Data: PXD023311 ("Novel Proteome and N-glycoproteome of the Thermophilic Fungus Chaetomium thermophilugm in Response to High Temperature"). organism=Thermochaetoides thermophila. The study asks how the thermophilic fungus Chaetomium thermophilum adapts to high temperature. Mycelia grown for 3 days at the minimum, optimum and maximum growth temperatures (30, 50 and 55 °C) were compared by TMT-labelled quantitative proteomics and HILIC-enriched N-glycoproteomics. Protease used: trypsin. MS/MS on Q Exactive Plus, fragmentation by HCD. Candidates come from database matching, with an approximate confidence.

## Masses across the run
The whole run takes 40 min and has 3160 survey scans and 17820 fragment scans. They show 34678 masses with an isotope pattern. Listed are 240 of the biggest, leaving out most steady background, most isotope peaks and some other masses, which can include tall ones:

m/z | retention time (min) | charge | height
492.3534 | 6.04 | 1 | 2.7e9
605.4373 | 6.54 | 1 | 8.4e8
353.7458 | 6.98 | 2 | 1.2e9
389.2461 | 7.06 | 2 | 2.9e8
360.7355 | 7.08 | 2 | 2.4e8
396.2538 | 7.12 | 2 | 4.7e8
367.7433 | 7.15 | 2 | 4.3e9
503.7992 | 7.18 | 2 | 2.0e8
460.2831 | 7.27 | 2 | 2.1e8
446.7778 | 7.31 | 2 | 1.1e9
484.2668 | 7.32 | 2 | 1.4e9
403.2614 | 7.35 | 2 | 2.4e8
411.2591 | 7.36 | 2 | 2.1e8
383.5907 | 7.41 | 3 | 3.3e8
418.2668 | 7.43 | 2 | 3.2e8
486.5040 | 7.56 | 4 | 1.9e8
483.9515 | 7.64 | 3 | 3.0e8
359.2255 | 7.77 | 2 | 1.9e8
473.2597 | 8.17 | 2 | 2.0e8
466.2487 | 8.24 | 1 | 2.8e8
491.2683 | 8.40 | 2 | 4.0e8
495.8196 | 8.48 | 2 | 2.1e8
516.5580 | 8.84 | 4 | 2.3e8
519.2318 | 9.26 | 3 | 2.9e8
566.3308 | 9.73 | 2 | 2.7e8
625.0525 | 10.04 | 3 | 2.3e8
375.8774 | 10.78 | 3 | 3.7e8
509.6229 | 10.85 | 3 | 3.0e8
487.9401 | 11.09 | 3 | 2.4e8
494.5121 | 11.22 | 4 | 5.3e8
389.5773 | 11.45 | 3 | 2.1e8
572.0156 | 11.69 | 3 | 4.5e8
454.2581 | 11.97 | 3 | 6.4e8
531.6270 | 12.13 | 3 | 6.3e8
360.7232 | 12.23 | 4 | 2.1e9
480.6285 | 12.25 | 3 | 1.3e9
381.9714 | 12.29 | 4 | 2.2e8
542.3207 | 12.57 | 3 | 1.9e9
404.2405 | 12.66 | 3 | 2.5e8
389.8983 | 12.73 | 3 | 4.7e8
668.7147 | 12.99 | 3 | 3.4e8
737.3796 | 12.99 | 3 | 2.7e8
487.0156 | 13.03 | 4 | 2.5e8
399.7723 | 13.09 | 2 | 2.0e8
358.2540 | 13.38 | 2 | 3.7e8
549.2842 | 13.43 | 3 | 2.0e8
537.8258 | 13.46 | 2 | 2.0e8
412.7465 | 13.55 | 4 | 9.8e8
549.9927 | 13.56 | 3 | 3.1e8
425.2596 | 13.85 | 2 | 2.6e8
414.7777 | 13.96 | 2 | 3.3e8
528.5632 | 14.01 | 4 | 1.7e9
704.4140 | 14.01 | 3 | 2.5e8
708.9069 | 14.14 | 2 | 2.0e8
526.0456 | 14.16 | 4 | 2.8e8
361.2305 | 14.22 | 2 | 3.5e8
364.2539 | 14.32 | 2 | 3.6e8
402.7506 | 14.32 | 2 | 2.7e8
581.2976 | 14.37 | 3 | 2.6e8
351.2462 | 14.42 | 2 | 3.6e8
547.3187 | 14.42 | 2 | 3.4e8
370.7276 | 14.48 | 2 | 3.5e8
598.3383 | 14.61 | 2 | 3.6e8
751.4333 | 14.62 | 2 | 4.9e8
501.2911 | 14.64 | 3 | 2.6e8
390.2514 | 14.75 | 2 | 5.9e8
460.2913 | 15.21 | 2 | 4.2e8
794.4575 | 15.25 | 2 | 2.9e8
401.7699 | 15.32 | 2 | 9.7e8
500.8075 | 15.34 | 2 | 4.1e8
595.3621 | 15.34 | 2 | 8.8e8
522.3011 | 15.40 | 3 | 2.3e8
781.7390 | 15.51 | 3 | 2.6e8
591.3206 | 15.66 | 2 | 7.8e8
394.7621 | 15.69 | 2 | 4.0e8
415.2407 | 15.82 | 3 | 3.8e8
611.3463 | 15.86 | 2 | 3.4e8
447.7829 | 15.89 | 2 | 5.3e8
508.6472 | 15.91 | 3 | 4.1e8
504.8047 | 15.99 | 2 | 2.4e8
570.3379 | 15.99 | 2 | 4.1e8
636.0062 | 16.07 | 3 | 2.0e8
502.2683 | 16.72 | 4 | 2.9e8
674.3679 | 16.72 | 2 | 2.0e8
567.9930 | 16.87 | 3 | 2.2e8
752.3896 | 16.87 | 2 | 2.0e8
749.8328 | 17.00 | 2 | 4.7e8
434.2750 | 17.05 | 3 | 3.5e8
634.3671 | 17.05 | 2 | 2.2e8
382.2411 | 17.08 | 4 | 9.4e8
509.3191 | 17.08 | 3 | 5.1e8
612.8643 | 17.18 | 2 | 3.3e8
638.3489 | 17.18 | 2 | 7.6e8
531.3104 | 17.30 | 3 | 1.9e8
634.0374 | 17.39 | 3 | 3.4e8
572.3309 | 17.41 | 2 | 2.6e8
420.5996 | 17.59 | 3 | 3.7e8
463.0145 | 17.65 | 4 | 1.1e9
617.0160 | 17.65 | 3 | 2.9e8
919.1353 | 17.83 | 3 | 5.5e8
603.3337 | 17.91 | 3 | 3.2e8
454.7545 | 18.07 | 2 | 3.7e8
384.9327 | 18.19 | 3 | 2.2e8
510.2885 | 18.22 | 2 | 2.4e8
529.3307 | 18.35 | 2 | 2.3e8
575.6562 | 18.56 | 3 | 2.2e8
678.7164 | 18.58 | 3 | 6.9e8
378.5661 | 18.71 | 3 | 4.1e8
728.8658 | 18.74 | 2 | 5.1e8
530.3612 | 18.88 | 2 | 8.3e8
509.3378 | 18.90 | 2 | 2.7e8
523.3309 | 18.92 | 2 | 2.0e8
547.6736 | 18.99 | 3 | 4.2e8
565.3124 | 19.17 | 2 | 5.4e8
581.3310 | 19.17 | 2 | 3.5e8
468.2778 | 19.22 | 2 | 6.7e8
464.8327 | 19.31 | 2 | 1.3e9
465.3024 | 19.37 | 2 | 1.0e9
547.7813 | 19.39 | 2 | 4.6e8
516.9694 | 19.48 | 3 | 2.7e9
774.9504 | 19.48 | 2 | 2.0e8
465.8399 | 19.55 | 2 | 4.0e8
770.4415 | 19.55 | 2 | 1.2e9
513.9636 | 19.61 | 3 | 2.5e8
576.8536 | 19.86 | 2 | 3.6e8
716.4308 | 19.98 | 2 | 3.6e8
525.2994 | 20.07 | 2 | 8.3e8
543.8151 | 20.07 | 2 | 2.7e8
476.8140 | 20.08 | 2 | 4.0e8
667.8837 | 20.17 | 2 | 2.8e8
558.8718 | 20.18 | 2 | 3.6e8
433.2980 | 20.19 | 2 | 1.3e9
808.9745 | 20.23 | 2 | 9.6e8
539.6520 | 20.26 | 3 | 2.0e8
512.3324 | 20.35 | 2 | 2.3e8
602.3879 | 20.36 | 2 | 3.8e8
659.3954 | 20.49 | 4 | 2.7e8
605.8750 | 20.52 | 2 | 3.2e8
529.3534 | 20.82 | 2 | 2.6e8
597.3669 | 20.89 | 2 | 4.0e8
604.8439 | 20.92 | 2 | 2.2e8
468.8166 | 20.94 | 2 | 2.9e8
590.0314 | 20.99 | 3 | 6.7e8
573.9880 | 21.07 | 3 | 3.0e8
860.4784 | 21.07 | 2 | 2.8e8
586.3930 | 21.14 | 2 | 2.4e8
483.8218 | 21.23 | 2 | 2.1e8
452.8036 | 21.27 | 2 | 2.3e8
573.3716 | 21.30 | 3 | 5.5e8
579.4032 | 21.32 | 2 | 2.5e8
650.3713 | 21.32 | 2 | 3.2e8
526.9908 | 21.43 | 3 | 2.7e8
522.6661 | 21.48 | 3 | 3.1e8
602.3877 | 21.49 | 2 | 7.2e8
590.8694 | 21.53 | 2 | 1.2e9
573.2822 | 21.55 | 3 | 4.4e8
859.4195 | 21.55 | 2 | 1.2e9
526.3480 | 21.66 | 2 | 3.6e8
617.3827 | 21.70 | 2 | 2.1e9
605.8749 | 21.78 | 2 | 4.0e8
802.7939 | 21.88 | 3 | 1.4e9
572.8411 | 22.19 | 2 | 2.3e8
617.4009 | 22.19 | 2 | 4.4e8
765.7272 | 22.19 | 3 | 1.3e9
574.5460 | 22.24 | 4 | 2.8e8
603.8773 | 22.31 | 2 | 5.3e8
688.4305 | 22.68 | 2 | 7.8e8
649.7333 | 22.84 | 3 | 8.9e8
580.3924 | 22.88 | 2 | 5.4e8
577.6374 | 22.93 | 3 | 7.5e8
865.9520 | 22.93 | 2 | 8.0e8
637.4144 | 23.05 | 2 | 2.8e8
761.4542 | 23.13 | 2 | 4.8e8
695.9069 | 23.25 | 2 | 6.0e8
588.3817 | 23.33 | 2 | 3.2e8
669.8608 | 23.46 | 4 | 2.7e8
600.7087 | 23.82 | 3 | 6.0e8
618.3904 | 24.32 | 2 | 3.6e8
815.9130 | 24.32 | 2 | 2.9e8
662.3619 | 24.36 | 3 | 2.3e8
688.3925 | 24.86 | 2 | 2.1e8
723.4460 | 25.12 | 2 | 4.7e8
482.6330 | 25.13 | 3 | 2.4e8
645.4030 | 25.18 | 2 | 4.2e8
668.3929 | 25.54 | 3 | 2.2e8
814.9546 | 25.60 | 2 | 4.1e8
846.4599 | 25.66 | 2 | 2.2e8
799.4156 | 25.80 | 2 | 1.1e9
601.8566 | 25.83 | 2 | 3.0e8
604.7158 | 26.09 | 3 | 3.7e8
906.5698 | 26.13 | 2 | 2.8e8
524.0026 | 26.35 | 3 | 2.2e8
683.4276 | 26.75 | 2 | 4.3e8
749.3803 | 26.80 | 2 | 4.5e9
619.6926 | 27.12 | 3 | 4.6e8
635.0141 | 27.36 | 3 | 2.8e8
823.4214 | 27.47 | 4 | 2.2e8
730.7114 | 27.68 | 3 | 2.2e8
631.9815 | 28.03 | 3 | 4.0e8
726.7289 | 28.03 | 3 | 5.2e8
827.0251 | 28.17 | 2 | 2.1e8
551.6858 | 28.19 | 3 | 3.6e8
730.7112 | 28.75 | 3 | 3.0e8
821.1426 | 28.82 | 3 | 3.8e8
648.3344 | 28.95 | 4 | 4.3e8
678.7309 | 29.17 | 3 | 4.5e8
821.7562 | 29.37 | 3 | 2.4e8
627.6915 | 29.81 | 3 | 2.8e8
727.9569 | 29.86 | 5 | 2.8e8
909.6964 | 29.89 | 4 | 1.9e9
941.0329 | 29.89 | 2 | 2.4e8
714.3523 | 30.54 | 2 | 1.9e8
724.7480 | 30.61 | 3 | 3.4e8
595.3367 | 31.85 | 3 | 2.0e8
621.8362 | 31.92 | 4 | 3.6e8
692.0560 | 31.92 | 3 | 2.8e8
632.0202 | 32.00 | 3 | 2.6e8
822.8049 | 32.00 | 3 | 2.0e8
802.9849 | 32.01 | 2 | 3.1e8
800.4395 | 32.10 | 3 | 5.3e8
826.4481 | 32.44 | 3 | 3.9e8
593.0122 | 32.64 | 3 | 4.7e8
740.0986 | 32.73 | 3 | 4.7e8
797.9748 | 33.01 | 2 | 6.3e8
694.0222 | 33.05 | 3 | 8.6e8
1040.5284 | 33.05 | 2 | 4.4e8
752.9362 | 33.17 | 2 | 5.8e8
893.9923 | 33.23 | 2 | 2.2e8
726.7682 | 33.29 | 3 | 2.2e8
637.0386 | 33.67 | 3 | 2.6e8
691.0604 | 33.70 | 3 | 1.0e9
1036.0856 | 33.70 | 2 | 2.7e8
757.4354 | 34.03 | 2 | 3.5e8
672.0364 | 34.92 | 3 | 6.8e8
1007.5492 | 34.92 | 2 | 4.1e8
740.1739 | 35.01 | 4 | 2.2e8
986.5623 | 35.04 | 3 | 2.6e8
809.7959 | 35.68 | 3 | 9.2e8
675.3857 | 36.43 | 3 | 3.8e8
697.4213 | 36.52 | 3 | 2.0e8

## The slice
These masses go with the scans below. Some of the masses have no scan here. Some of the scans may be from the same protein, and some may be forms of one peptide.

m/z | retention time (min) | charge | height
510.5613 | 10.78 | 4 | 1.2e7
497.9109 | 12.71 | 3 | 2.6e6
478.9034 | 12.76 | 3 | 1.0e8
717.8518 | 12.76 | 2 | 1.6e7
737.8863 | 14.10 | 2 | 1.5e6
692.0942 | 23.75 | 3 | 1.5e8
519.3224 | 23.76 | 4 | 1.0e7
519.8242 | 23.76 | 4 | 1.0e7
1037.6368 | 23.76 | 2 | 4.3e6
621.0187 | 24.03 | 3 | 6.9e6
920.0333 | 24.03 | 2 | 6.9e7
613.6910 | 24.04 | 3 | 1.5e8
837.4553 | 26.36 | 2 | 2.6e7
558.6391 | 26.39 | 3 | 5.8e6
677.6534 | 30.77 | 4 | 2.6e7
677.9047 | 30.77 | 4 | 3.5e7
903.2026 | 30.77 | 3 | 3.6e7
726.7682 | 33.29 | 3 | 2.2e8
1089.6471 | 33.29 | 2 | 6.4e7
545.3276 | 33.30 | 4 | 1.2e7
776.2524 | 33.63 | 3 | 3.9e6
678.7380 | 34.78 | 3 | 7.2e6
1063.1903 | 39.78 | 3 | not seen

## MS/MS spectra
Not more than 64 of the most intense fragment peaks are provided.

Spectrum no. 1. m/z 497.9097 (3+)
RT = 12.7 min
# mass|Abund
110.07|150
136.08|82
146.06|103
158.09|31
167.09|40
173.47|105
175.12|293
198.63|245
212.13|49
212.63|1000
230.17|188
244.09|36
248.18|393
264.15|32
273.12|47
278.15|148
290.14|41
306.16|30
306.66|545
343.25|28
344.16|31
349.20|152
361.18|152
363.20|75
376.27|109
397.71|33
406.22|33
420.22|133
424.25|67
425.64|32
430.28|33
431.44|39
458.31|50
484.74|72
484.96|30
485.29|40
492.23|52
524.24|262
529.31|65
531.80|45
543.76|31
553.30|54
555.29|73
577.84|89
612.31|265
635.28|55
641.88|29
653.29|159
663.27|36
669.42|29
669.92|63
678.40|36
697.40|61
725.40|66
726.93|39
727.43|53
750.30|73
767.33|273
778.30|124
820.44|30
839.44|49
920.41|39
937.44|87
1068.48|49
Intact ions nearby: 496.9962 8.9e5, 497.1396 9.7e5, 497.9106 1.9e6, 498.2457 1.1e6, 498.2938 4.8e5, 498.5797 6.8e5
Suggested sequence: [TMT6plex]-H[Carbamidomethyl]MGLNEYADR, probability 90%
Source protein: Isocitrate dehydrogenase [NAD] subunit 2, mitochondrial (CTHT_0033640, G0S5U4, Chaetomium thermophilum)
Ion assignments:
110.07: imm H
136.08: imm Y
158.09: y1-NH3
175.12: y1
212.63: b1^2
230.17: intact tag
244.09: internal NE
273.12: y2-NH3
278.15: b2^2
290.14: y2
306.66: b3^2
344.16: y3-NH3
361.18: y3
363.20: b4^2
420.22: b5^2
424.25: b1
484.74: b6^2
492.23: prec-NH3^3
524.24: y4
555.29: b2
612.31: b3
635.28: y5-H2O
653.29: y5
697.40: a4
725.40: b4
750.30: y6-NH3
767.33: y6
839.44: b5
920.41: y8-NH3
937.44: y8
1068.48: y9

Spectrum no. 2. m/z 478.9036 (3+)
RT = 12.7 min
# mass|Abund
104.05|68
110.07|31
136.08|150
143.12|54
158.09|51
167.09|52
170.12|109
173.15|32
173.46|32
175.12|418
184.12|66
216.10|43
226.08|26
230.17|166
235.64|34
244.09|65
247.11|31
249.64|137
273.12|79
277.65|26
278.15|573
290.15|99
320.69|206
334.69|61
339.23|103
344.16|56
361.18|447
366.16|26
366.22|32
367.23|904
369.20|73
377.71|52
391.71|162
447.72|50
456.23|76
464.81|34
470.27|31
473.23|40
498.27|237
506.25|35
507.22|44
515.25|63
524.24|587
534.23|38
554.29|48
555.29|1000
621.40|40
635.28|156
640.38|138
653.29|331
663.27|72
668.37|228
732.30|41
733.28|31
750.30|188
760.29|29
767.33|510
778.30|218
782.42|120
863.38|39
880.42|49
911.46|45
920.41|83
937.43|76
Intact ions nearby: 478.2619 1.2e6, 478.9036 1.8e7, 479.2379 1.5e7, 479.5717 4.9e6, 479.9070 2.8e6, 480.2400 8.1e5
Compared with scan 1, this peptide measures about 57.02 Da lighter. The peaks in common include that scan's y1, y2, y3, y4, y5, y6 and y8. Shifted by that mass, divided by the ion's charge: scan 1's b1 to 367.23, b1^2 to 184.12, b2 to 498.27, b2^2 to 249.64, b3 to 555.29.
Suggested sequence: [TMT6plex]-HMGLNEYADR, probability 99%
Source protein: Isocitrate dehydrogenase [NAD] subunit 2, mitochondrial (CTHT_0033640, G0S5U4, Chaetomium thermophilum)
Ion assignments:
104.05: imm M
110.07: imm H
136.08: imm Y
158.09: y1-NH3
175.12: y1
184.12: b1^2
216.10: internal NE-CO
226.08: internal NE-H2O
230.17: intact tag
244.09: internal NE
249.64: b2^2
273.12: y2-NH3
278.15: b3^2
290.15: y2
334.69: b4^2
339.23: a1
344.16: y3-NH3
361.18: y3
367.23: b1
391.71: b5^2
447.72: b6-NH3^2
456.23: b6^2
470.27: a2
473.23: prec-NH3^3
498.27: b2
507.22: y4-NH3
524.24: y4
555.29: b3
635.28: y5-H2O
640.38: a4
653.29: y5
668.37: b4
750.30: y6-NH3
767.33: y6
782.42: b5
863.38: y7-NH3
880.42: y7
911.46: b6
920.41: y8-NH3
937.43: y8

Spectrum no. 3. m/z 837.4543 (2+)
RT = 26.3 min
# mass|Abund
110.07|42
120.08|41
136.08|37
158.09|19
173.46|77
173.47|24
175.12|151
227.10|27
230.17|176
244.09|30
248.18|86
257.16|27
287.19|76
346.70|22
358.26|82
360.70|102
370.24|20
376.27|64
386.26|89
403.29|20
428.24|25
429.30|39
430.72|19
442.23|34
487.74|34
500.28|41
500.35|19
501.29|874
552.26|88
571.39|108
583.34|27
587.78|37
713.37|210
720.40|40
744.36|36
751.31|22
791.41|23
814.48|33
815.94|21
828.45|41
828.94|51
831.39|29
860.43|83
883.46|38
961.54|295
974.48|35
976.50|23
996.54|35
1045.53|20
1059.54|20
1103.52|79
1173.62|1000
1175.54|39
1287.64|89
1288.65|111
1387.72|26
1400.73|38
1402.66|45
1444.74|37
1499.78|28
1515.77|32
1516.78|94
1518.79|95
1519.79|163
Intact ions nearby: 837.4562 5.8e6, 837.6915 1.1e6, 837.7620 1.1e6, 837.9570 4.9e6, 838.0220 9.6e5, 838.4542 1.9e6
Suggested sequence: [TMT6plex]-GVDPDFNEALIVR, probability 99%
Source protein: Putative GTP-binding protein (CTHT_0028660, G0S7S6, Chaetomium thermophilum)
Ion assignments:
120.08: imm F
158.09: y1-NH3
175.12: y1
230.17: intact tag
244.09: internal NE
257.16: y2-NH3
287.19: b1
358.26: a2
370.24: y3-NH3
386.26: b2
500.35: y4
501.29: b3
571.39: y5
713.37: b5
814.48: y7
828.45: prec-H2O^2
828.94: prec-NH3^2
860.43: b6
961.54: y8
974.48: b7
1059.54: y9-NH3
1103.52: b8
1173.62: y10
1287.64: b10
1288.65: y11
1387.72: y12
1400.73: b11
1499.78: b12

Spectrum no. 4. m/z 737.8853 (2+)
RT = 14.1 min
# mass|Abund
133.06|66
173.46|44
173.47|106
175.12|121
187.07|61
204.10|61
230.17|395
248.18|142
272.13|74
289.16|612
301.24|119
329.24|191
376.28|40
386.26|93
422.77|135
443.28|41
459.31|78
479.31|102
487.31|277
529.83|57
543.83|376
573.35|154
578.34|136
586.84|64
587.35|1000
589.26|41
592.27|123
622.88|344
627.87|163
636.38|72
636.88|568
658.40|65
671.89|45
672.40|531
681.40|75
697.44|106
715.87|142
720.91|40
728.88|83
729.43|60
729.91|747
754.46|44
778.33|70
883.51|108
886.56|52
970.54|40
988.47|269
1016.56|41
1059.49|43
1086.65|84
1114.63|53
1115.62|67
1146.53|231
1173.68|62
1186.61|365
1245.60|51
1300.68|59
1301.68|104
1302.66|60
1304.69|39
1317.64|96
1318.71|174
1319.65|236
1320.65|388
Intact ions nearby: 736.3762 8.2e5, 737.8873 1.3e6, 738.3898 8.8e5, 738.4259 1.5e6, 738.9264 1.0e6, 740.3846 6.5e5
Suggested sequence: [TMT6plex]-VGTPLGESTDNR, probability 99%
Source protein: ASX DEUBAD domain-containing protein (CTHT_0028260, G0S7I5, Chaetomium thermophilum)
Ion assignments:
175.12: y1
230.17: intact tag
272.13: y2-NH3
289.16: y2
301.24: a1
329.24: b1
386.26: b2
459.31: a3
487.31: b3
592.27: y5
697.44: b5
728.88: prec-H2O^2
754.46: b6
778.33: y7
883.51: b7
970.54: b8
988.47: y9
1146.53: y11
1186.61: b10

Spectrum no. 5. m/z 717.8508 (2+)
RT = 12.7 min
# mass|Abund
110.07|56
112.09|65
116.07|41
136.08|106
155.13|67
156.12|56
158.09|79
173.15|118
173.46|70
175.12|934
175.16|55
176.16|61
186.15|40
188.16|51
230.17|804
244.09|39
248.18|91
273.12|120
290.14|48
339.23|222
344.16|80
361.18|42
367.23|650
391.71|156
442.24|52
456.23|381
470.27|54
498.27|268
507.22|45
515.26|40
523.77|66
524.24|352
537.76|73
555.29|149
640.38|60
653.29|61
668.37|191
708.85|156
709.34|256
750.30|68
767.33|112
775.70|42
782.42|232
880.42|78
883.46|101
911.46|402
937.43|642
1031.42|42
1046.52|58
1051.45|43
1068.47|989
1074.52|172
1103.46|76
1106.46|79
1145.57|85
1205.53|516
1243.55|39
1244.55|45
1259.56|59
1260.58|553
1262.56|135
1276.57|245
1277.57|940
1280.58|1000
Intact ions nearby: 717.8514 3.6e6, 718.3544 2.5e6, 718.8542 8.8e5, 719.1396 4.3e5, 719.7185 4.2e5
Same neutral mass as scan 2, in a different charge state and at about the same time. Recurring here: that scan's y1, y2, y3, y4, y5, y6, y7 and y8.
Suggested sequence: [TMT6plex]-HMGLNEYADR, probability 99%
Source protein: Isocitrate dehydrogenase [NAD] subunit 2, mitochondrial (CTHT_0033640, G0S5U4, Chaetomium thermophilum)
Ion assignments:
110.07: imm H
112.09: imm R-NH3
136.08: imm Y
158.09: y1-NH3
175.12: y1
230.17: intact tag
244.09: internal NE
273.12: y2-NH3
290.14: y2
339.23: a1
344.16: y3-NH3
361.18: y3
367.23: b1
391.71: b5^2
456.23: b6^2
470.27: a2
498.27: b2
507.22: y4-NH3
524.24: y4
537.76: b7^2
555.29: b3
640.38: a4
653.29: y5
668.37: b4
708.85: prec-H2O^2
709.34: prec-NH3^2
750.30: y6-NH3
767.33: y6
782.42: b5
880.42: y7
883.46: a6
911.46: b6
937.43: y8
1046.52: a7
1051.45: y9-NH3
1068.47: y9
1074.52: b7
1145.57: b8
1243.55: b9-NH3
1260.58: b9

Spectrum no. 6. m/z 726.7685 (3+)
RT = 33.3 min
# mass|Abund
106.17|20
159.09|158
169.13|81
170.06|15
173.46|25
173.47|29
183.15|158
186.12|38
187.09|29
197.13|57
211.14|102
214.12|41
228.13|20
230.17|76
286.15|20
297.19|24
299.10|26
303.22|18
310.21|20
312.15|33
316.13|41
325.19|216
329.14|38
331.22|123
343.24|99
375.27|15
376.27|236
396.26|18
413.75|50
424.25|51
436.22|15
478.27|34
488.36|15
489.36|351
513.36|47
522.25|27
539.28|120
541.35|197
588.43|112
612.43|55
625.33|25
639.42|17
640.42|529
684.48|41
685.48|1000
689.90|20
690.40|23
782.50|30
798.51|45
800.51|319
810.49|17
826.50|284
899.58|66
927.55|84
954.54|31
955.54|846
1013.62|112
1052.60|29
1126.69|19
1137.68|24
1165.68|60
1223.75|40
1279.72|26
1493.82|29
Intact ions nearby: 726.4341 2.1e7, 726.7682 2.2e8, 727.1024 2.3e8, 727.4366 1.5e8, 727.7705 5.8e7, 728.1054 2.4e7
Suggested sequence: [TMT6plex]-TPIVWEPINVDPVLK[TMT6plex], probability 99%
Source protein: Isocitrate dehydrogenase [NAD] subunit 2, mitochondrial (CTHT_0033640, G0S5U4, Chaetomium thermophilum)
Ion assignments:
159.09: imm W
169.13: internal PV-CO
183.15: internal PI-CO
186.12: internal NV-CO
197.13: internal PV
211.14: internal PI
214.12: internal NV
228.13: internal IN
230.17: intact tag
286.15: internal VW
303.22: a1
310.21: internal PIV
312.15: internal VDP
316.13: internal WE
325.19: internal PIN
329.14: internal NVD
331.22: b1
343.24: y4^2
376.27: y1
424.25: internal PINV
489.36: y2
513.36: a3
539.28: internal PINVD
541.35: b3
588.43: y3
612.43: a4
625.33: internal PIVWE
640.42: b4
685.48: y4
782.50: y5-H2O
798.51: a5
800.51: y5
826.50: b5
899.58: y6
927.55: a6
955.54: b6
1013.62: y7
1052.60: b7
1126.69: y8
1137.68: a8
1165.68: b8
1223.75: y9
1279.72: b9
1493.82: b11

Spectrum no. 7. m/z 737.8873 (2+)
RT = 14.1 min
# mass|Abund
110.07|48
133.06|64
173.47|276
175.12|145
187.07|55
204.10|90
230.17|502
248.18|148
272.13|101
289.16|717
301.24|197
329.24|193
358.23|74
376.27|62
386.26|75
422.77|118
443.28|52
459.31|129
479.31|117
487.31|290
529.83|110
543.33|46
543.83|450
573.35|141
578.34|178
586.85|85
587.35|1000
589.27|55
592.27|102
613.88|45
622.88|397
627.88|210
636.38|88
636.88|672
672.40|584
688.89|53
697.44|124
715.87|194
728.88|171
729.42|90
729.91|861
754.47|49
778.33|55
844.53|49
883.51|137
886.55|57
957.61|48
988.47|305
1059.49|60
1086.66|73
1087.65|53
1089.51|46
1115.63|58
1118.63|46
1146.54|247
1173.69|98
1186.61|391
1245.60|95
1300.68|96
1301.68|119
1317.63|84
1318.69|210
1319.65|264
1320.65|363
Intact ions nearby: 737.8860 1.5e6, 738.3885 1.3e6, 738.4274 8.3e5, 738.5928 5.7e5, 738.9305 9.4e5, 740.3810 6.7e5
The same precursor as scan 4 and at about the same time. Shared peaks include that scan's b7, b10, y1, y2, y5, y7, y9 and y11.
Suggested sequence: [TMT6plex]-VGTPLGESTDNR, probability 99%
Source protein: ASX DEUBAD domain-containing protein (CTHT_0028260, G0S7I5, Chaetomium thermophilum)
Ion assignments:
175.12: y1
230.17: intact tag
272.13: y2-NH3
289.16: y2
301.24: a1
329.24: b1
386.26: b2
459.31: a3
487.31: b3
592.27: y5
697.44: b5
728.88: prec-H2O^2
754.47: b6
778.33: y7
883.51: b7
988.47: y9
1089.51: y10
1146.54: y11
1186.61: b10

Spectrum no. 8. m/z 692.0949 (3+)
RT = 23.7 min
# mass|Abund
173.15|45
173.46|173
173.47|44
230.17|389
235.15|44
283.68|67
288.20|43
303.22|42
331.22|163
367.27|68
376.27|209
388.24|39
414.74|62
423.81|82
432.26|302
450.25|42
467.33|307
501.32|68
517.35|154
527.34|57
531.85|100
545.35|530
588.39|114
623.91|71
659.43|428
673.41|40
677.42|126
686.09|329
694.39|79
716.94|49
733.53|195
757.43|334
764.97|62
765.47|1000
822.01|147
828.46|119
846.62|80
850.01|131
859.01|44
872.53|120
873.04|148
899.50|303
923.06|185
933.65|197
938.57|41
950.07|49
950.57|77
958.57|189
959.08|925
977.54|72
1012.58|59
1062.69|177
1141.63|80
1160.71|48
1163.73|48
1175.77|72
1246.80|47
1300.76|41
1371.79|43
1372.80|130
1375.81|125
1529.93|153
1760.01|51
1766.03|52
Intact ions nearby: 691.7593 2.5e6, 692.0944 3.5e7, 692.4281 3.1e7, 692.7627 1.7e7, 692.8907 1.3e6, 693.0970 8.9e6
Suggested sequence: [TMT6plex]-TTIPDAAIESIK[TMT6plex]K[TMT6plex], probability 99%
Source protein: Isocitrate dehydrogenase [NAD] subunit 2, mitochondrial (CTHT_0033640, G0S5U4, Chaetomium thermophilum)
Ion assignments:
230.17: intact tag
303.22: a1
331.22: b1
367.27: y2^2
376.27: y1
423.81: y3^2
432.26: b2
467.33: y4^2
517.35: a3
527.34: b3-H2O
531.85: y5^2
545.35: b3
588.39: y6^2
623.91: y7^2
659.43: y8^2
686.09: prec-H2O^3
716.94: y9^2
733.53: y2
757.43: b5
765.47: y10^2
822.01: y11^2
828.46: b6
846.62: y3
850.01: b12^2
872.53: y12^2
873.04: y12^2+i
899.50: b7
933.65: y4
1012.58: b8
1062.69: y5
1141.63: b9
1175.77: y6
1246.80: y7
1529.93: y10

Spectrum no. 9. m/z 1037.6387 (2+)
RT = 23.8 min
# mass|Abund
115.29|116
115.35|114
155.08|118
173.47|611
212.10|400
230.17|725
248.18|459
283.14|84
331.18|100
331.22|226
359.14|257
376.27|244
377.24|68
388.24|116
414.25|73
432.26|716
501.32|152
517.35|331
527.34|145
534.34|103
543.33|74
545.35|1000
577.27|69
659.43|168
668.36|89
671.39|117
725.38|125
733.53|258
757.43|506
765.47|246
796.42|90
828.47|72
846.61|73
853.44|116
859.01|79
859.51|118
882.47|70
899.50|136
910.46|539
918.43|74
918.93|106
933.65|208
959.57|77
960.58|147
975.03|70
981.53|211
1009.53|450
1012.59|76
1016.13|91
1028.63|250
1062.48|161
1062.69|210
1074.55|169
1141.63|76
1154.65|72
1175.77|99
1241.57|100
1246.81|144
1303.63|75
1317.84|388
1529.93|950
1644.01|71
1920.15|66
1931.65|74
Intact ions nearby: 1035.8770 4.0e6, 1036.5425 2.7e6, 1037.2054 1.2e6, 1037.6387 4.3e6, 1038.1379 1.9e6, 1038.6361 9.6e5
The same neutral mass as scan 8, at another charge and at about the same time. Recurring here: that scan's y3, y4, y5, y6, y7, y8^2, y10 and y10^2.
Suggested sequence: [TMT6plex]-TTIPDAAIESIK[TMT6plex]K[TMT6plex], probability 99%
Source protein: Isocitrate dehydrogenase [NAD] subunit 2, mitochondrial (CTHT_0033640, G0S5U4, Chaetomium thermophilum)
Ion assignments:
230.17: intact tag
331.22: b1
376.27: y1
414.25: b2-H2O
432.26: b2
517.35: a3
527.34: b3-H2O
545.35: b3
659.43: y8^2
733.53: y2
757.43: b5
765.47: y10^2
828.47: b6
846.61: y3
899.50: b7
933.65: y4
1012.59: b8
1028.63: prec-H2O^2
1062.69: y5
1141.63: b9
1175.77: y6
1246.81: y7
1317.84: y8
1529.93: y10

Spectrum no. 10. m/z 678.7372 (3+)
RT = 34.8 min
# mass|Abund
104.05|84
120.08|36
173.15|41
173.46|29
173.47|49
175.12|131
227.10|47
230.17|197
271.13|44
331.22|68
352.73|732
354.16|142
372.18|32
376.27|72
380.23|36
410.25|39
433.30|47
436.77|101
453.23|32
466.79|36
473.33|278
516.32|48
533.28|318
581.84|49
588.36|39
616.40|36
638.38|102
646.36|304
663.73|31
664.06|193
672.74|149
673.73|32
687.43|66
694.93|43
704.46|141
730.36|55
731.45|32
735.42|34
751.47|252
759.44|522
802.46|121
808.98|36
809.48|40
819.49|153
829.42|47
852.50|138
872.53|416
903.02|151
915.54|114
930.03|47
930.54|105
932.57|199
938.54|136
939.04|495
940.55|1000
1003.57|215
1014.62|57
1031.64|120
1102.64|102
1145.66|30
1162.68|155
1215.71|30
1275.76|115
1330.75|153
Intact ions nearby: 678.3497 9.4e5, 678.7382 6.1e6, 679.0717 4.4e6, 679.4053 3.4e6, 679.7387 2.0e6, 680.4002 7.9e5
Suggested sequence: [TMT6plex]-TSDLILMVLDATK[TMT6plex]R, probability 99%
Source protein: Putative GTP-binding protein (CTHT_0028660, G0S7S6, Chaetomium thermophilum)
Ion assignments:
104.05: imm M
175.12: y1
230.17: intact tag
331.22: b1
352.73: y4^2
410.25: y5^2
466.79: y6^2
516.32: y7^2
533.28: b3
581.84: y8^2
616.40: y3-NH3
638.38: y9^2
646.36: b4
672.74: prec-H2O^3
687.43: y4-NH3
694.93: y10^2
704.46: y4
731.45: a5
751.47: y11^2
759.44: b5
802.46: y5-NH3
808.98: y12^2
809.48: y12^2+i
819.49: y5
852.50: y13^2
872.53: b6
915.54: y6-NH3
932.57: y6
1003.57: b7
1014.62: y7-NH3
1031.64: y7
1102.64: b8
1162.68: y8
1215.71: b9
1275.76: y9
1330.75: b10

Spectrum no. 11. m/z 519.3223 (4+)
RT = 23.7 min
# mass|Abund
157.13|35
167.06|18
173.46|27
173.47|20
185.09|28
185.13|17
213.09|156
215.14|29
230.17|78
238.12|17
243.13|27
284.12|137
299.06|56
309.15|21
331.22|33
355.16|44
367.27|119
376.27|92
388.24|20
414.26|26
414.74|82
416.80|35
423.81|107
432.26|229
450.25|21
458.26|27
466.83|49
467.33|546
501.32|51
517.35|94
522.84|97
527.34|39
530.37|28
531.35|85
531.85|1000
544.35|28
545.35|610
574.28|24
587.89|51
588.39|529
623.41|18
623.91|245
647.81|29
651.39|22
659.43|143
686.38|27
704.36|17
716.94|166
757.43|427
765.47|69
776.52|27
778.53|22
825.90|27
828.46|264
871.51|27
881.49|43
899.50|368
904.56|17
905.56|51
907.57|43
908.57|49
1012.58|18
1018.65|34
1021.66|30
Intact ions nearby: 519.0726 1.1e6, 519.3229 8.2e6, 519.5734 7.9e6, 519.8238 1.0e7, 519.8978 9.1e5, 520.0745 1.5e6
The same neutral mass as scan 9, at another charge and at about the same time. Shared peaks include scan 9's b3, b5, b6, b7, b8, y1, y8^2 and y10^2.
Suggested sequence: [TMT6plex]-TTIPDAAIESIK[TMT6plex]K[TMT6plex], probability 99%
Source protein: Isocitrate dehydrogenase [NAD] subunit 2, mitochondrial (CTHT_0033640, G0S5U4, Chaetomium thermophilum)
Ion assignments:
157.13: internal AI-CO
185.09: internal PD-CO
185.13: internal AI
213.09: internal PD
215.14: internal TI
230.17: intact tag
243.13: internal IE
284.12: internal PDA
331.22: b1
355.16: internal PDAA
367.27: y2^2
376.27: y1
414.26: b2-H2O
423.81: y3^2
432.26: b2
467.33: y4^2
517.35: a3
522.84: y5-H2O^2
527.34: b3-H2O
531.85: y5^2
545.35: b3
588.39: y6^2
623.91: y7^2
659.43: y8^2
716.94: y9^2
757.43: b5
765.47: y10^2
828.46: b6
871.51: a7
881.49: b7-H2O
899.50: b7
1012.58: b8

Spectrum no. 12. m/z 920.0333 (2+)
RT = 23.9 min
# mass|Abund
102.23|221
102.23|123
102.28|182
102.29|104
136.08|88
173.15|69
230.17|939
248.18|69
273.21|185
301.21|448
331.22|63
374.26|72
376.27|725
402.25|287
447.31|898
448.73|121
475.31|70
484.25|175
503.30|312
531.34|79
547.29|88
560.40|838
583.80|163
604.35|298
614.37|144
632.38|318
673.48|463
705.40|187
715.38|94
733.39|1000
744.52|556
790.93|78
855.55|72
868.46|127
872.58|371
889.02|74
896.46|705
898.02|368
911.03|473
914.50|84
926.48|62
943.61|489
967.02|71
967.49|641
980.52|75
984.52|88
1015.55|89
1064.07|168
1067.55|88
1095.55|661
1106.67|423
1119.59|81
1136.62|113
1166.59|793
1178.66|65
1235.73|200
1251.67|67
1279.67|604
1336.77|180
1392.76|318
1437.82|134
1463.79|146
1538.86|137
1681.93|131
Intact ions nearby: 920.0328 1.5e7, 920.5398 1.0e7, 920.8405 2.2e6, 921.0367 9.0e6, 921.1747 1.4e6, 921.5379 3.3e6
Suggested sequence: [TMT6plex]-ATTTEYAQAIIAK[TMT6plex], probability 99%
Source protein: Isocitrate dehydrogenase [NAD] subunit 2, mitochondrial (CTHT_0033640, G0S5U4, Chaetomium thermophilum)
Ion assignments:
136.08: imm Y
230.17: intact tag
273.21: a1
301.21: b1
374.26: a2
376.27: y1
402.25: b2
447.31: y2
475.31: a3
503.30: b3
560.40: y3
604.35: b4
673.48: y4
705.40: a5
715.38: b5-H2O
733.39: b5
744.52: y5
855.55: y6-NH3
868.46: a6
872.58: y6
896.46: b6
911.03: prec-H2O^2
943.61: y7
967.49: b7
1067.55: a8
1095.55: b8
1106.67: y8
1166.59: b9
1235.73: y9
1251.67: a10
1279.67: b10
1336.77: y10
1392.76: b11
1437.82: y11
1463.79: b12
1538.86: y12
Likely interfering peptide: [TMT6plex]-TISTPPPPGTPYALPIPGTERPNR/3 at m/z 920.17, with b3 531.34, b4 632.38, y8 926.48, y10 1136.62, b10 1178.66

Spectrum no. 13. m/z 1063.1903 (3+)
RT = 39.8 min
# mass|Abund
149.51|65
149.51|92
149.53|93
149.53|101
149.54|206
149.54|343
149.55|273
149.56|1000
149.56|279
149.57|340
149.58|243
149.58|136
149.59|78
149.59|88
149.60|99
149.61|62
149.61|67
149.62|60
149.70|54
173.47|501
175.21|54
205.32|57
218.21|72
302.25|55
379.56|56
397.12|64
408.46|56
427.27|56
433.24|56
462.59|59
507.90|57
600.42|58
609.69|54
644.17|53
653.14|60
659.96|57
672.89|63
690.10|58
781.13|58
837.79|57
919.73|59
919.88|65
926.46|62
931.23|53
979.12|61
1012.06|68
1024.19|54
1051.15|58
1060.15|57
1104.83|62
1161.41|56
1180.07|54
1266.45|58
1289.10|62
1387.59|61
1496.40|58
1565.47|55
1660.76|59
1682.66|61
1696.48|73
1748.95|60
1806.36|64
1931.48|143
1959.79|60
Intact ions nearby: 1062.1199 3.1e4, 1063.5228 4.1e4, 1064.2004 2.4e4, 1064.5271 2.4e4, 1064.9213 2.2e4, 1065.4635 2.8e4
Suggested sequence: no peptide assigned

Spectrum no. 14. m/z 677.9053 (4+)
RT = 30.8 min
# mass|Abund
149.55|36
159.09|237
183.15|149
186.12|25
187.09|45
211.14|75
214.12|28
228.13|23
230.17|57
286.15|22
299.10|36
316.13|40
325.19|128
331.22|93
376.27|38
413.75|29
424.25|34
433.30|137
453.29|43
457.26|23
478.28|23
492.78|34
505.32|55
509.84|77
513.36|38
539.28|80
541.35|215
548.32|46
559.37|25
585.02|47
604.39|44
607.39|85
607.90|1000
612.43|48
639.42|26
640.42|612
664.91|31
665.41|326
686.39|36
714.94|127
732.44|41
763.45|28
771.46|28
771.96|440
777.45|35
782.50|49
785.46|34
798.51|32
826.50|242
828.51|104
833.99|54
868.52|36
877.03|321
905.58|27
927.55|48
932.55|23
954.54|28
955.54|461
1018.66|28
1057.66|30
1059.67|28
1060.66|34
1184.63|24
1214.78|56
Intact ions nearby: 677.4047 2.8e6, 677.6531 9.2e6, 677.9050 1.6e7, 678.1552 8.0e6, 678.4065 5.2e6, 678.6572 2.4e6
Suggested sequence: [TMT6plex]-TPIVWEPINVDPVLK[TMT6plex]DGK[TMT6plex] selected as M+1, probability 99%
Source protein: Isocitrate dehydrogenase [NAD] subunit 2, mitochondrial (CTHT_0033640, G0S5U4, Chaetomium thermophilum)
Ion assignments:
159.09: imm W
183.15: internal PI-CO
186.12: internal NV-CO
211.14: internal PI
214.12: internal NV
228.13: internal IN
230.17: intact tag
286.15: internal VW
316.13: internal WE
325.19: internal PIN
331.22: b1
376.27: y1
424.25: internal PINV
433.30: y2
453.29: y4^2
509.84: y5^2
513.36: a3
539.28: internal PINVD
541.35: b3
548.32: y3
559.37: y6^2
585.02: y12^3
607.90: y7^2
612.43: a4
640.42: b4
665.41: y8^2
714.94: y9^2
763.45: y10-NH3^2
771.96: y10^2
782.50: internal PVLK[TMT6plex]D
798.51: a5
826.50: b5
828.51: y11^2
868.52: y12-NH3^2
877.03: y12^2
905.58: y4
927.55: a6
932.55: y13-H2O^2
955.54: b6
1018.66: y5
1214.78: y7

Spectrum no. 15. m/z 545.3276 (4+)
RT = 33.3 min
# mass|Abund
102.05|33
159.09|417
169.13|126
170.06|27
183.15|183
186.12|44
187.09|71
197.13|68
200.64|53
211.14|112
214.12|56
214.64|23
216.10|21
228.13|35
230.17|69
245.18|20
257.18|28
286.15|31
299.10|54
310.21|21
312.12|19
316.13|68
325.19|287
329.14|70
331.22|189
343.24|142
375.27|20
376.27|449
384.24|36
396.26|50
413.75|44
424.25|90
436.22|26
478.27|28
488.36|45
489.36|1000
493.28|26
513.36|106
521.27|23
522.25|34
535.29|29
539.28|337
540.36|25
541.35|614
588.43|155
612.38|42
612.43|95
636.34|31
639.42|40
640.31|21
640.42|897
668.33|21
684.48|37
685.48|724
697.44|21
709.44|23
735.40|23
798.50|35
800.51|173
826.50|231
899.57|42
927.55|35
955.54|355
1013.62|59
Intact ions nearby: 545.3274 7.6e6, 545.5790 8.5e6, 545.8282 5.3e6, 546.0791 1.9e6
The same neutral mass as scan 6, at another charge and at about the same time. Recurring here: scan 6's y1, y2, y3, y4, y4^2, y5, y6 and y7.
Suggested sequence: [TMT6plex]-TPIVWEPINVDPVLK[TMT6plex], probability 99%
Source protein: Isocitrate dehydrogenase [NAD] subunit 2, mitochondrial (CTHT_0033640, G0S5U4, Chaetomium thermophilum)
Ion assignments:
102.05: imm E
159.09: imm W
169.13: internal PV-CO
183.15: internal PI-CO
186.12: internal NV-CO
197.13: internal PV
211.14: internal PI
214.12: internal NV
228.13: internal IN
230.17: intact tag
245.18: y2^2
286.15: internal VW
310.21: internal PIV
316.13: internal WE
325.19: internal PIN
329.14: internal NVD
331.22: b1
343.24: y4^2
376.27: y1
424.25: internal PINV
489.36: y2
513.36: a3
539.28: internal PINVD
541.35: b3
588.43: y3
612.38: y9^2
612.43: a4
636.34: internal PINVDP
640.42: b4
685.48: y4
798.50: a5
800.51: y5
826.50: b5
899.57: y6
927.55: a6
955.54: b6
1013.62: y7

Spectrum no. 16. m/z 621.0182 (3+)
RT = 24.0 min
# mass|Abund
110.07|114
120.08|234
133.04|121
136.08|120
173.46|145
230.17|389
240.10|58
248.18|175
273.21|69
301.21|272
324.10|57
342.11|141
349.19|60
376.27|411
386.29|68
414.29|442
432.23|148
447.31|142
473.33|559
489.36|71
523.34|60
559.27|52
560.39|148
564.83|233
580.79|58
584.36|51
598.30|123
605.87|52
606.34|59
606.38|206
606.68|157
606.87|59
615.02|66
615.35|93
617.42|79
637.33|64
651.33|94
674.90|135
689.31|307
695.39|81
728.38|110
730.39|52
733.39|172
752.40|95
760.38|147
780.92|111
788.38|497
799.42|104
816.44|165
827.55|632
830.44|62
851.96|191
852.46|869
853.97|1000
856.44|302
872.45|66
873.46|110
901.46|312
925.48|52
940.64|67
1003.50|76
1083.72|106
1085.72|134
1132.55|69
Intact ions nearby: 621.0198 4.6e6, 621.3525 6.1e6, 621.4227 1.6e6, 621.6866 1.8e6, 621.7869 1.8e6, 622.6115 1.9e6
Suggested sequence: no confident match

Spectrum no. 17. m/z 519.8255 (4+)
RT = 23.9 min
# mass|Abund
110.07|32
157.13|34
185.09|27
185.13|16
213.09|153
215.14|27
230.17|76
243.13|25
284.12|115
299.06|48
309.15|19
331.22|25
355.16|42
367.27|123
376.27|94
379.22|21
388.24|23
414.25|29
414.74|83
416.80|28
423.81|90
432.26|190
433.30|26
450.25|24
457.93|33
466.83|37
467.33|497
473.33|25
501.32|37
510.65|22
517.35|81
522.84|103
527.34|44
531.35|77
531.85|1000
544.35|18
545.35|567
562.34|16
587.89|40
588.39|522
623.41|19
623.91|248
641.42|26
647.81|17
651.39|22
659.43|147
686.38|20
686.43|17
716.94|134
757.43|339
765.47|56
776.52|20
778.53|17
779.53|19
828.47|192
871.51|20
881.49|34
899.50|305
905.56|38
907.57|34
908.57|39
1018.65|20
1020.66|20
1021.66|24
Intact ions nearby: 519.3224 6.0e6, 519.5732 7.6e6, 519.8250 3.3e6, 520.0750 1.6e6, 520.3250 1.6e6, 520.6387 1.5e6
Suggested sequence: [TMT6plex]-TTIPDAAIESIK[TMT6plex]K[TMT6plex] selected as M+2, probability 99%
Source protein: Isocitrate dehydrogenase [NAD] subunit 2, mitochondrial (CTHT_0033640, G0S5U4, Chaetomium thermophilum)
Ion assignments:
157.13: internal AI-CO
185.09: internal PD-CO
185.13: internal AI
213.09: internal PD
215.14: internal TI
230.17: intact tag
243.13: internal IE
284.12: internal PDA
331.22: b1
355.16: internal PDAA
367.27: y2^2
376.27: y1
414.25: b2-H2O
423.81: y3^2
432.26: b2
467.33: y4^2
510.65: y10^3
517.35: a3
522.84: y5-H2O^2
527.34: b3-H2O
531.85: y5^2
545.35: b3
588.39: y6^2
623.91: y7^2
659.43: y8^2
716.94: y9^2
757.43: b5
765.47: y10^2
828.47: b6
871.51: a7
881.49: b7-H2O
899.50: b7

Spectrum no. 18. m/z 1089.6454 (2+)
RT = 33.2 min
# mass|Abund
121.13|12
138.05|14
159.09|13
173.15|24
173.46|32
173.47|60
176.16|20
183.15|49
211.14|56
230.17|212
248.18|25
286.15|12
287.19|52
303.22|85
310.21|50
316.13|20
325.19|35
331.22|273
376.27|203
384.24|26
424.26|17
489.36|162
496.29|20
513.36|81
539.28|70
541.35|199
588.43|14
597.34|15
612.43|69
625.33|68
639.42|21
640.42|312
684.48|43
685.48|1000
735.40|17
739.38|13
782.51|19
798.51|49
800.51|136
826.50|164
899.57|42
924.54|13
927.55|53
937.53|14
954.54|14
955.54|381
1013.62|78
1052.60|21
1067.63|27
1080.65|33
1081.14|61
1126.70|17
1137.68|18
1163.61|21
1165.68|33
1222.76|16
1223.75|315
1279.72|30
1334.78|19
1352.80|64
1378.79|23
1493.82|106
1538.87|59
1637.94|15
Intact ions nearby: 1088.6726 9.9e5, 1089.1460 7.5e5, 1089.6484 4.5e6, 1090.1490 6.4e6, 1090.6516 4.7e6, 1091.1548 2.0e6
Same neutral mass as scan 15, at another charge and at about the same time. Recurring here: that scan's b6, y1, y2, y3, y4, y5, y6 and y7.
Suggested sequence: [TMT6plex]-TPIVWEPINVDPVLK[TMT6plex], probability 99%
Source protein: Isocitrate dehydrogenase [NAD] subunit 2, mitochondrial (CTHT_0033640, G0S5U4, Chaetomium thermophilum)
Ion assignments:
159.09: imm W
183.15: internal PI-CO
211.14: internal PI
230.17: intact tag
286.15: internal VW
303.22: a1
310.21: internal PIV
316.13: internal WE
325.19: internal PIN
331.22: b1
376.27: y1
424.26: internal PINV
489.36: y2
496.29: internal PIVW
513.36: a3
539.28: internal PINVD
541.35: b3
588.43: y3
612.43: a4
625.33: internal PIVWE
640.42: b4
685.48: y4
798.51: a5
800.51: y5
826.50: b5
899.57: y6
924.54: y14^2
927.55: a6
937.53: b6-H2O
955.54: b6
1013.62: y7
1052.60: b7
1080.65: prec-H2O^2
1081.14: prec-NH3^2
1126.70: y8
1137.68: a8
1165.68: b8
1223.75: y9
1279.72: b9
1334.78: y10-H2O
1352.80: y10
1378.79: b10
1493.82: b11
1538.87: y11
1637.94: y12

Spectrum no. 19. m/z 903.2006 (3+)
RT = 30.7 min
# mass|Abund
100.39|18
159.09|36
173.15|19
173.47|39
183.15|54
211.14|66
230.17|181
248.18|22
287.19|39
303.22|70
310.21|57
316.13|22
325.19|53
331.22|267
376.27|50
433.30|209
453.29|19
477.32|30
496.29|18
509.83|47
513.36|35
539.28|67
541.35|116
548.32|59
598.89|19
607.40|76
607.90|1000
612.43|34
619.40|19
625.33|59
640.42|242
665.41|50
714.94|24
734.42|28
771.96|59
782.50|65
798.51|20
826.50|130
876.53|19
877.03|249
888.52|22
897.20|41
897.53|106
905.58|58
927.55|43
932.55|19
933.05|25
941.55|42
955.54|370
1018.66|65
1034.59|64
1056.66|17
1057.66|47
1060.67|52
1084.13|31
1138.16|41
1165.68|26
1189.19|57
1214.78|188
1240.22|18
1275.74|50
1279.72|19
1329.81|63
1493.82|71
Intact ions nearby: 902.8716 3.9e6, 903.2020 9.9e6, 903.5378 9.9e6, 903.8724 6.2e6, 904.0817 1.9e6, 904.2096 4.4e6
Relative to scan 6, this peptide measures about 529.30 Da heavier. Recurring here: that scan's b3, b4, b5, b6, b8, b9, b11 and y1. Moved by the same mass, divided by the ion's charge: that scan's y2 to 1018.66 (y5 here), y4 to 1214.78 (y7 here), y4^2 to 607.90 (y7^2 here), y5 to 1329.81 (y8 here).
Suggested sequence: [TMT6plex]-TPIVWEPINVDPVLK[TMT6plex]DGK[TMT6plex], probability 99%
Source protein: Isocitrate dehydrogenase [NAD] subunit 2, mitochondrial (CTHT_0033640, G0S5U4, Chaetomium thermophilum)
Ion assignments:
159.09: imm W
183.15: internal PI-CO
211.14: internal PI
230.17: intact tag
303.22: a1
310.21: internal PIV
316.13: internal WE
325.19: internal PIN
331.22: b1
376.27: y1
433.30: y2
453.29: y4^2
496.29: internal PIVW
509.83: y5^2
513.36: a3
539.28: internal PINVD
541.35: b3
548.32: y3
598.89: y7-H2O^2
607.90: y7^2
612.43: a4
625.33: internal PIVWE
640.42: b4
665.41: y8^2
714.94: y9^2
771.96: y10^2
782.50: internal PVLK[TMT6plex]D
798.51: a5
826.50: b5
877.03: y12^2
897.20: prec-H2O^3
897.53: prec-NH3^3
905.58: y4
927.55: a6
932.55: y13-H2O^2
933.05: y13-H2O^2+i
941.55: y13^2
955.54: b6
1018.66: y5
1034.59: y14^2
1084.13: y15^2
1138.16: b16^2
1165.68: b8
1189.19: y17^2
1214.78: y7
1279.72: b9
1329.81: y8
1493.82: b11

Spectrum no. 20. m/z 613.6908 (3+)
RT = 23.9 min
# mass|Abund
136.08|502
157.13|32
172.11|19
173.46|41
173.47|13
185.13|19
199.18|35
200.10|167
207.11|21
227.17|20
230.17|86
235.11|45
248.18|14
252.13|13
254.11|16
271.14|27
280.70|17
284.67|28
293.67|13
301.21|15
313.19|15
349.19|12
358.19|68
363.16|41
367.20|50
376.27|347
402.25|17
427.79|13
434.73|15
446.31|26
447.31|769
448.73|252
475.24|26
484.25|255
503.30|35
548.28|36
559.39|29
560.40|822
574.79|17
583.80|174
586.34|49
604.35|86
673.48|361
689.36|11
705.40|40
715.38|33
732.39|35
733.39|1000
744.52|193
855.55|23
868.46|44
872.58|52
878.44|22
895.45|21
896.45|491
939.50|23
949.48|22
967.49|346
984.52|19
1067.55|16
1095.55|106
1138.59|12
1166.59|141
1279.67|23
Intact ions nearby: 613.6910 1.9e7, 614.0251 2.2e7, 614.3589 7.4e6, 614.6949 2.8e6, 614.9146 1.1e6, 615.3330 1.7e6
The same neutral mass as scan 12, in a different charge state and at about the same time. Shared peaks include that scan's b9, b10, y1, y2, y3, y4, y5 and y6.
Suggested sequence: [TMT6plex]-ATTTEYAQAIIAK[TMT6plex], probability 99%
Source protein: Isocitrate dehydrogenase [NAD] subunit 2, mitochondrial (CTHT_0033640, G0S5U4, Chaetomium thermophilum)
Ion assignments:
136.08: imm Y
157.13: internal AI-CO
172.11: internal AQ-CO
185.13: internal AI
199.18: internal II-CO
200.10: internal AQ
207.11: internal YA-CO
227.17: internal II
230.17: intact tag
235.11: internal YA
271.14: internal AQA
280.70: y3^2
301.21: b1
313.19: internal QAI
363.16: internal YAQ
376.27: y1
402.25: b2
447.31: y2
503.30: b3
560.40: y3
586.34: b4-H2O
604.35: b4
673.48: y4
705.40: a5
715.38: b5-H2O
733.39: b5
744.52: y5
855.55: y6-NH3
868.46: a6
872.58: y6
878.44: b6-H2O
896.45: b6
939.50: a7
949.48: b7-H2O
967.49: b7
1067.55: a8
1095.55: b8
1138.59: a9
1166.59: b9
1279.67: b10

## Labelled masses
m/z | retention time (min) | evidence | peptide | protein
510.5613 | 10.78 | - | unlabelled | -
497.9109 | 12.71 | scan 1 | [TMT6plex]-H[Carbamidomethyl]MGLNEYADR | Isocitrate dehydrogenase [NAD] subunit 2, mitochondrial (G0S5U4)
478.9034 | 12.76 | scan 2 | [TMT6plex]-HMGLNEYADR | Isocitrate dehydrogenase [NAD] subunit 2, mitochondrial (G0S5U4)
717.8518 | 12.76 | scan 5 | [TMT6plex]-HMGLNEYADR | Isocitrate dehydrogenase [NAD] subunit 2, mitochondrial (G0S5U4)
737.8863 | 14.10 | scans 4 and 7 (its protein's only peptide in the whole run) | [TMT6plex]-VGTPLGESTDNR | ASX DEUBAD domain-containing protein (G0S7I5) (rests on one peptide)
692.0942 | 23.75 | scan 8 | [TMT6plex]-TTIPDAAIESIK[TMT6plex]K[TMT6plex] | Isocitrate dehydrogenase [NAD] subunit 2, mitochondrial (G0S5U4)
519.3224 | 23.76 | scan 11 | [TMT6plex]-TTIPDAAIESIK[TMT6plex]K[TMT6plex] | Isocitrate dehydrogenase [NAD] subunit 2, mitochondrial (G0S5U4)
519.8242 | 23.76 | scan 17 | [TMT6plex]-TTIPDAAIESIK[TMT6plex]K[TMT6plex] selected as M+2 | Isocitrate dehydrogenase [NAD] subunit 2, mitochondrial (G0S5U4)
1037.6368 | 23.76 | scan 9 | [TMT6plex]-TTIPDAAIESIK[TMT6plex]K[TMT6plex] | Isocitrate dehydrogenase [NAD] subunit 2, mitochondrial (G0S5U4)
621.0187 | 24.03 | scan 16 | unlabelled | -
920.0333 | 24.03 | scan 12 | [TMT6plex]-ATTTEYAQAIIAK[TMT6plex] | Isocitrate dehydrogenase [NAD] subunit 2, mitochondrial (G0S5U4)
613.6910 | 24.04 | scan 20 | [TMT6plex]-ATTTEYAQAIIAK[TMT6plex] | Isocitrate dehydrogenase [NAD] subunit 2, mitochondrial (G0S5U4)
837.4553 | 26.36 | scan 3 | [TMT6plex]-GVDPDFNEALIVR | Putative GTP-binding protein (G0S7S6)
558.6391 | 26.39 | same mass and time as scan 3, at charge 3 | [TMT6plex]-GVDPDFNEALIVR | Putative GTP-binding protein (G0S7S6)
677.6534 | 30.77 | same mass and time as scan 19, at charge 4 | [TMT6plex]-TPIVWEPINVDPVLK[TMT6plex]DGK[TMT6plex] | Isocitrate dehydrogenase [NAD] subunit 2, mitochondrial (G0S5U4)
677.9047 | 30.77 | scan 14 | [TMT6plex]-TPIVWEPINVDPVLK[TMT6plex]DGK[TMT6plex] selected as M+1 | Isocitrate dehydrogenase [NAD] subunit 2, mitochondrial (G0S5U4)
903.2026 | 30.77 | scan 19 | [TMT6plex]-TPIVWEPINVDPVLK[TMT6plex]DGK[TMT6plex] | Isocitrate dehydrogenase [NAD] subunit 2, mitochondrial (G0S5U4)
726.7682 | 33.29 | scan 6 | [TMT6plex]-TPIVWEPINVDPVLK[TMT6plex] | Isocitrate dehydrogenase [NAD] subunit 2, mitochondrial (G0S5U4)
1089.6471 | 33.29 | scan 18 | [TMT6plex]-TPIVWEPINVDPVLK[TMT6plex] | Isocitrate dehydrogenase [NAD] subunit 2, mitochondrial (G0S5U4)
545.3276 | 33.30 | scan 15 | [TMT6plex]-TPIVWEPINVDPVLK[TMT6plex] | Isocitrate dehydrogenase [NAD] subunit 2, mitochondrial (G0S5U4)
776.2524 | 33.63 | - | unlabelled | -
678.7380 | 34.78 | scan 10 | [TMT6plex]-TSDLILMVLDATK[TMT6plex]R | Putative GTP-binding protein (G0S7S6)
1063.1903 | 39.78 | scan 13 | unlabelled | -

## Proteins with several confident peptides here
- Scans 1, 2, 5, 6, 8, 9, 11, 12, 14, 15, 17, 18, 19 and 20: 5 peptides of Isocitrate dehydrogenase [NAD] subunit 2, mitochondrial (CTHT_0033640, G0S5U4, Chaetomium thermophilum). These scans cover residues 79-109, 337-346 and 369-381 of its 382 residues.
- Scans 3 and 10: 2 peptides of Putative GTP-binding protein (CTHT_0028660, G0S7S6, Chaetomium thermophilum). These scans cover residues 141-154 and 302-314 of its 371 residues.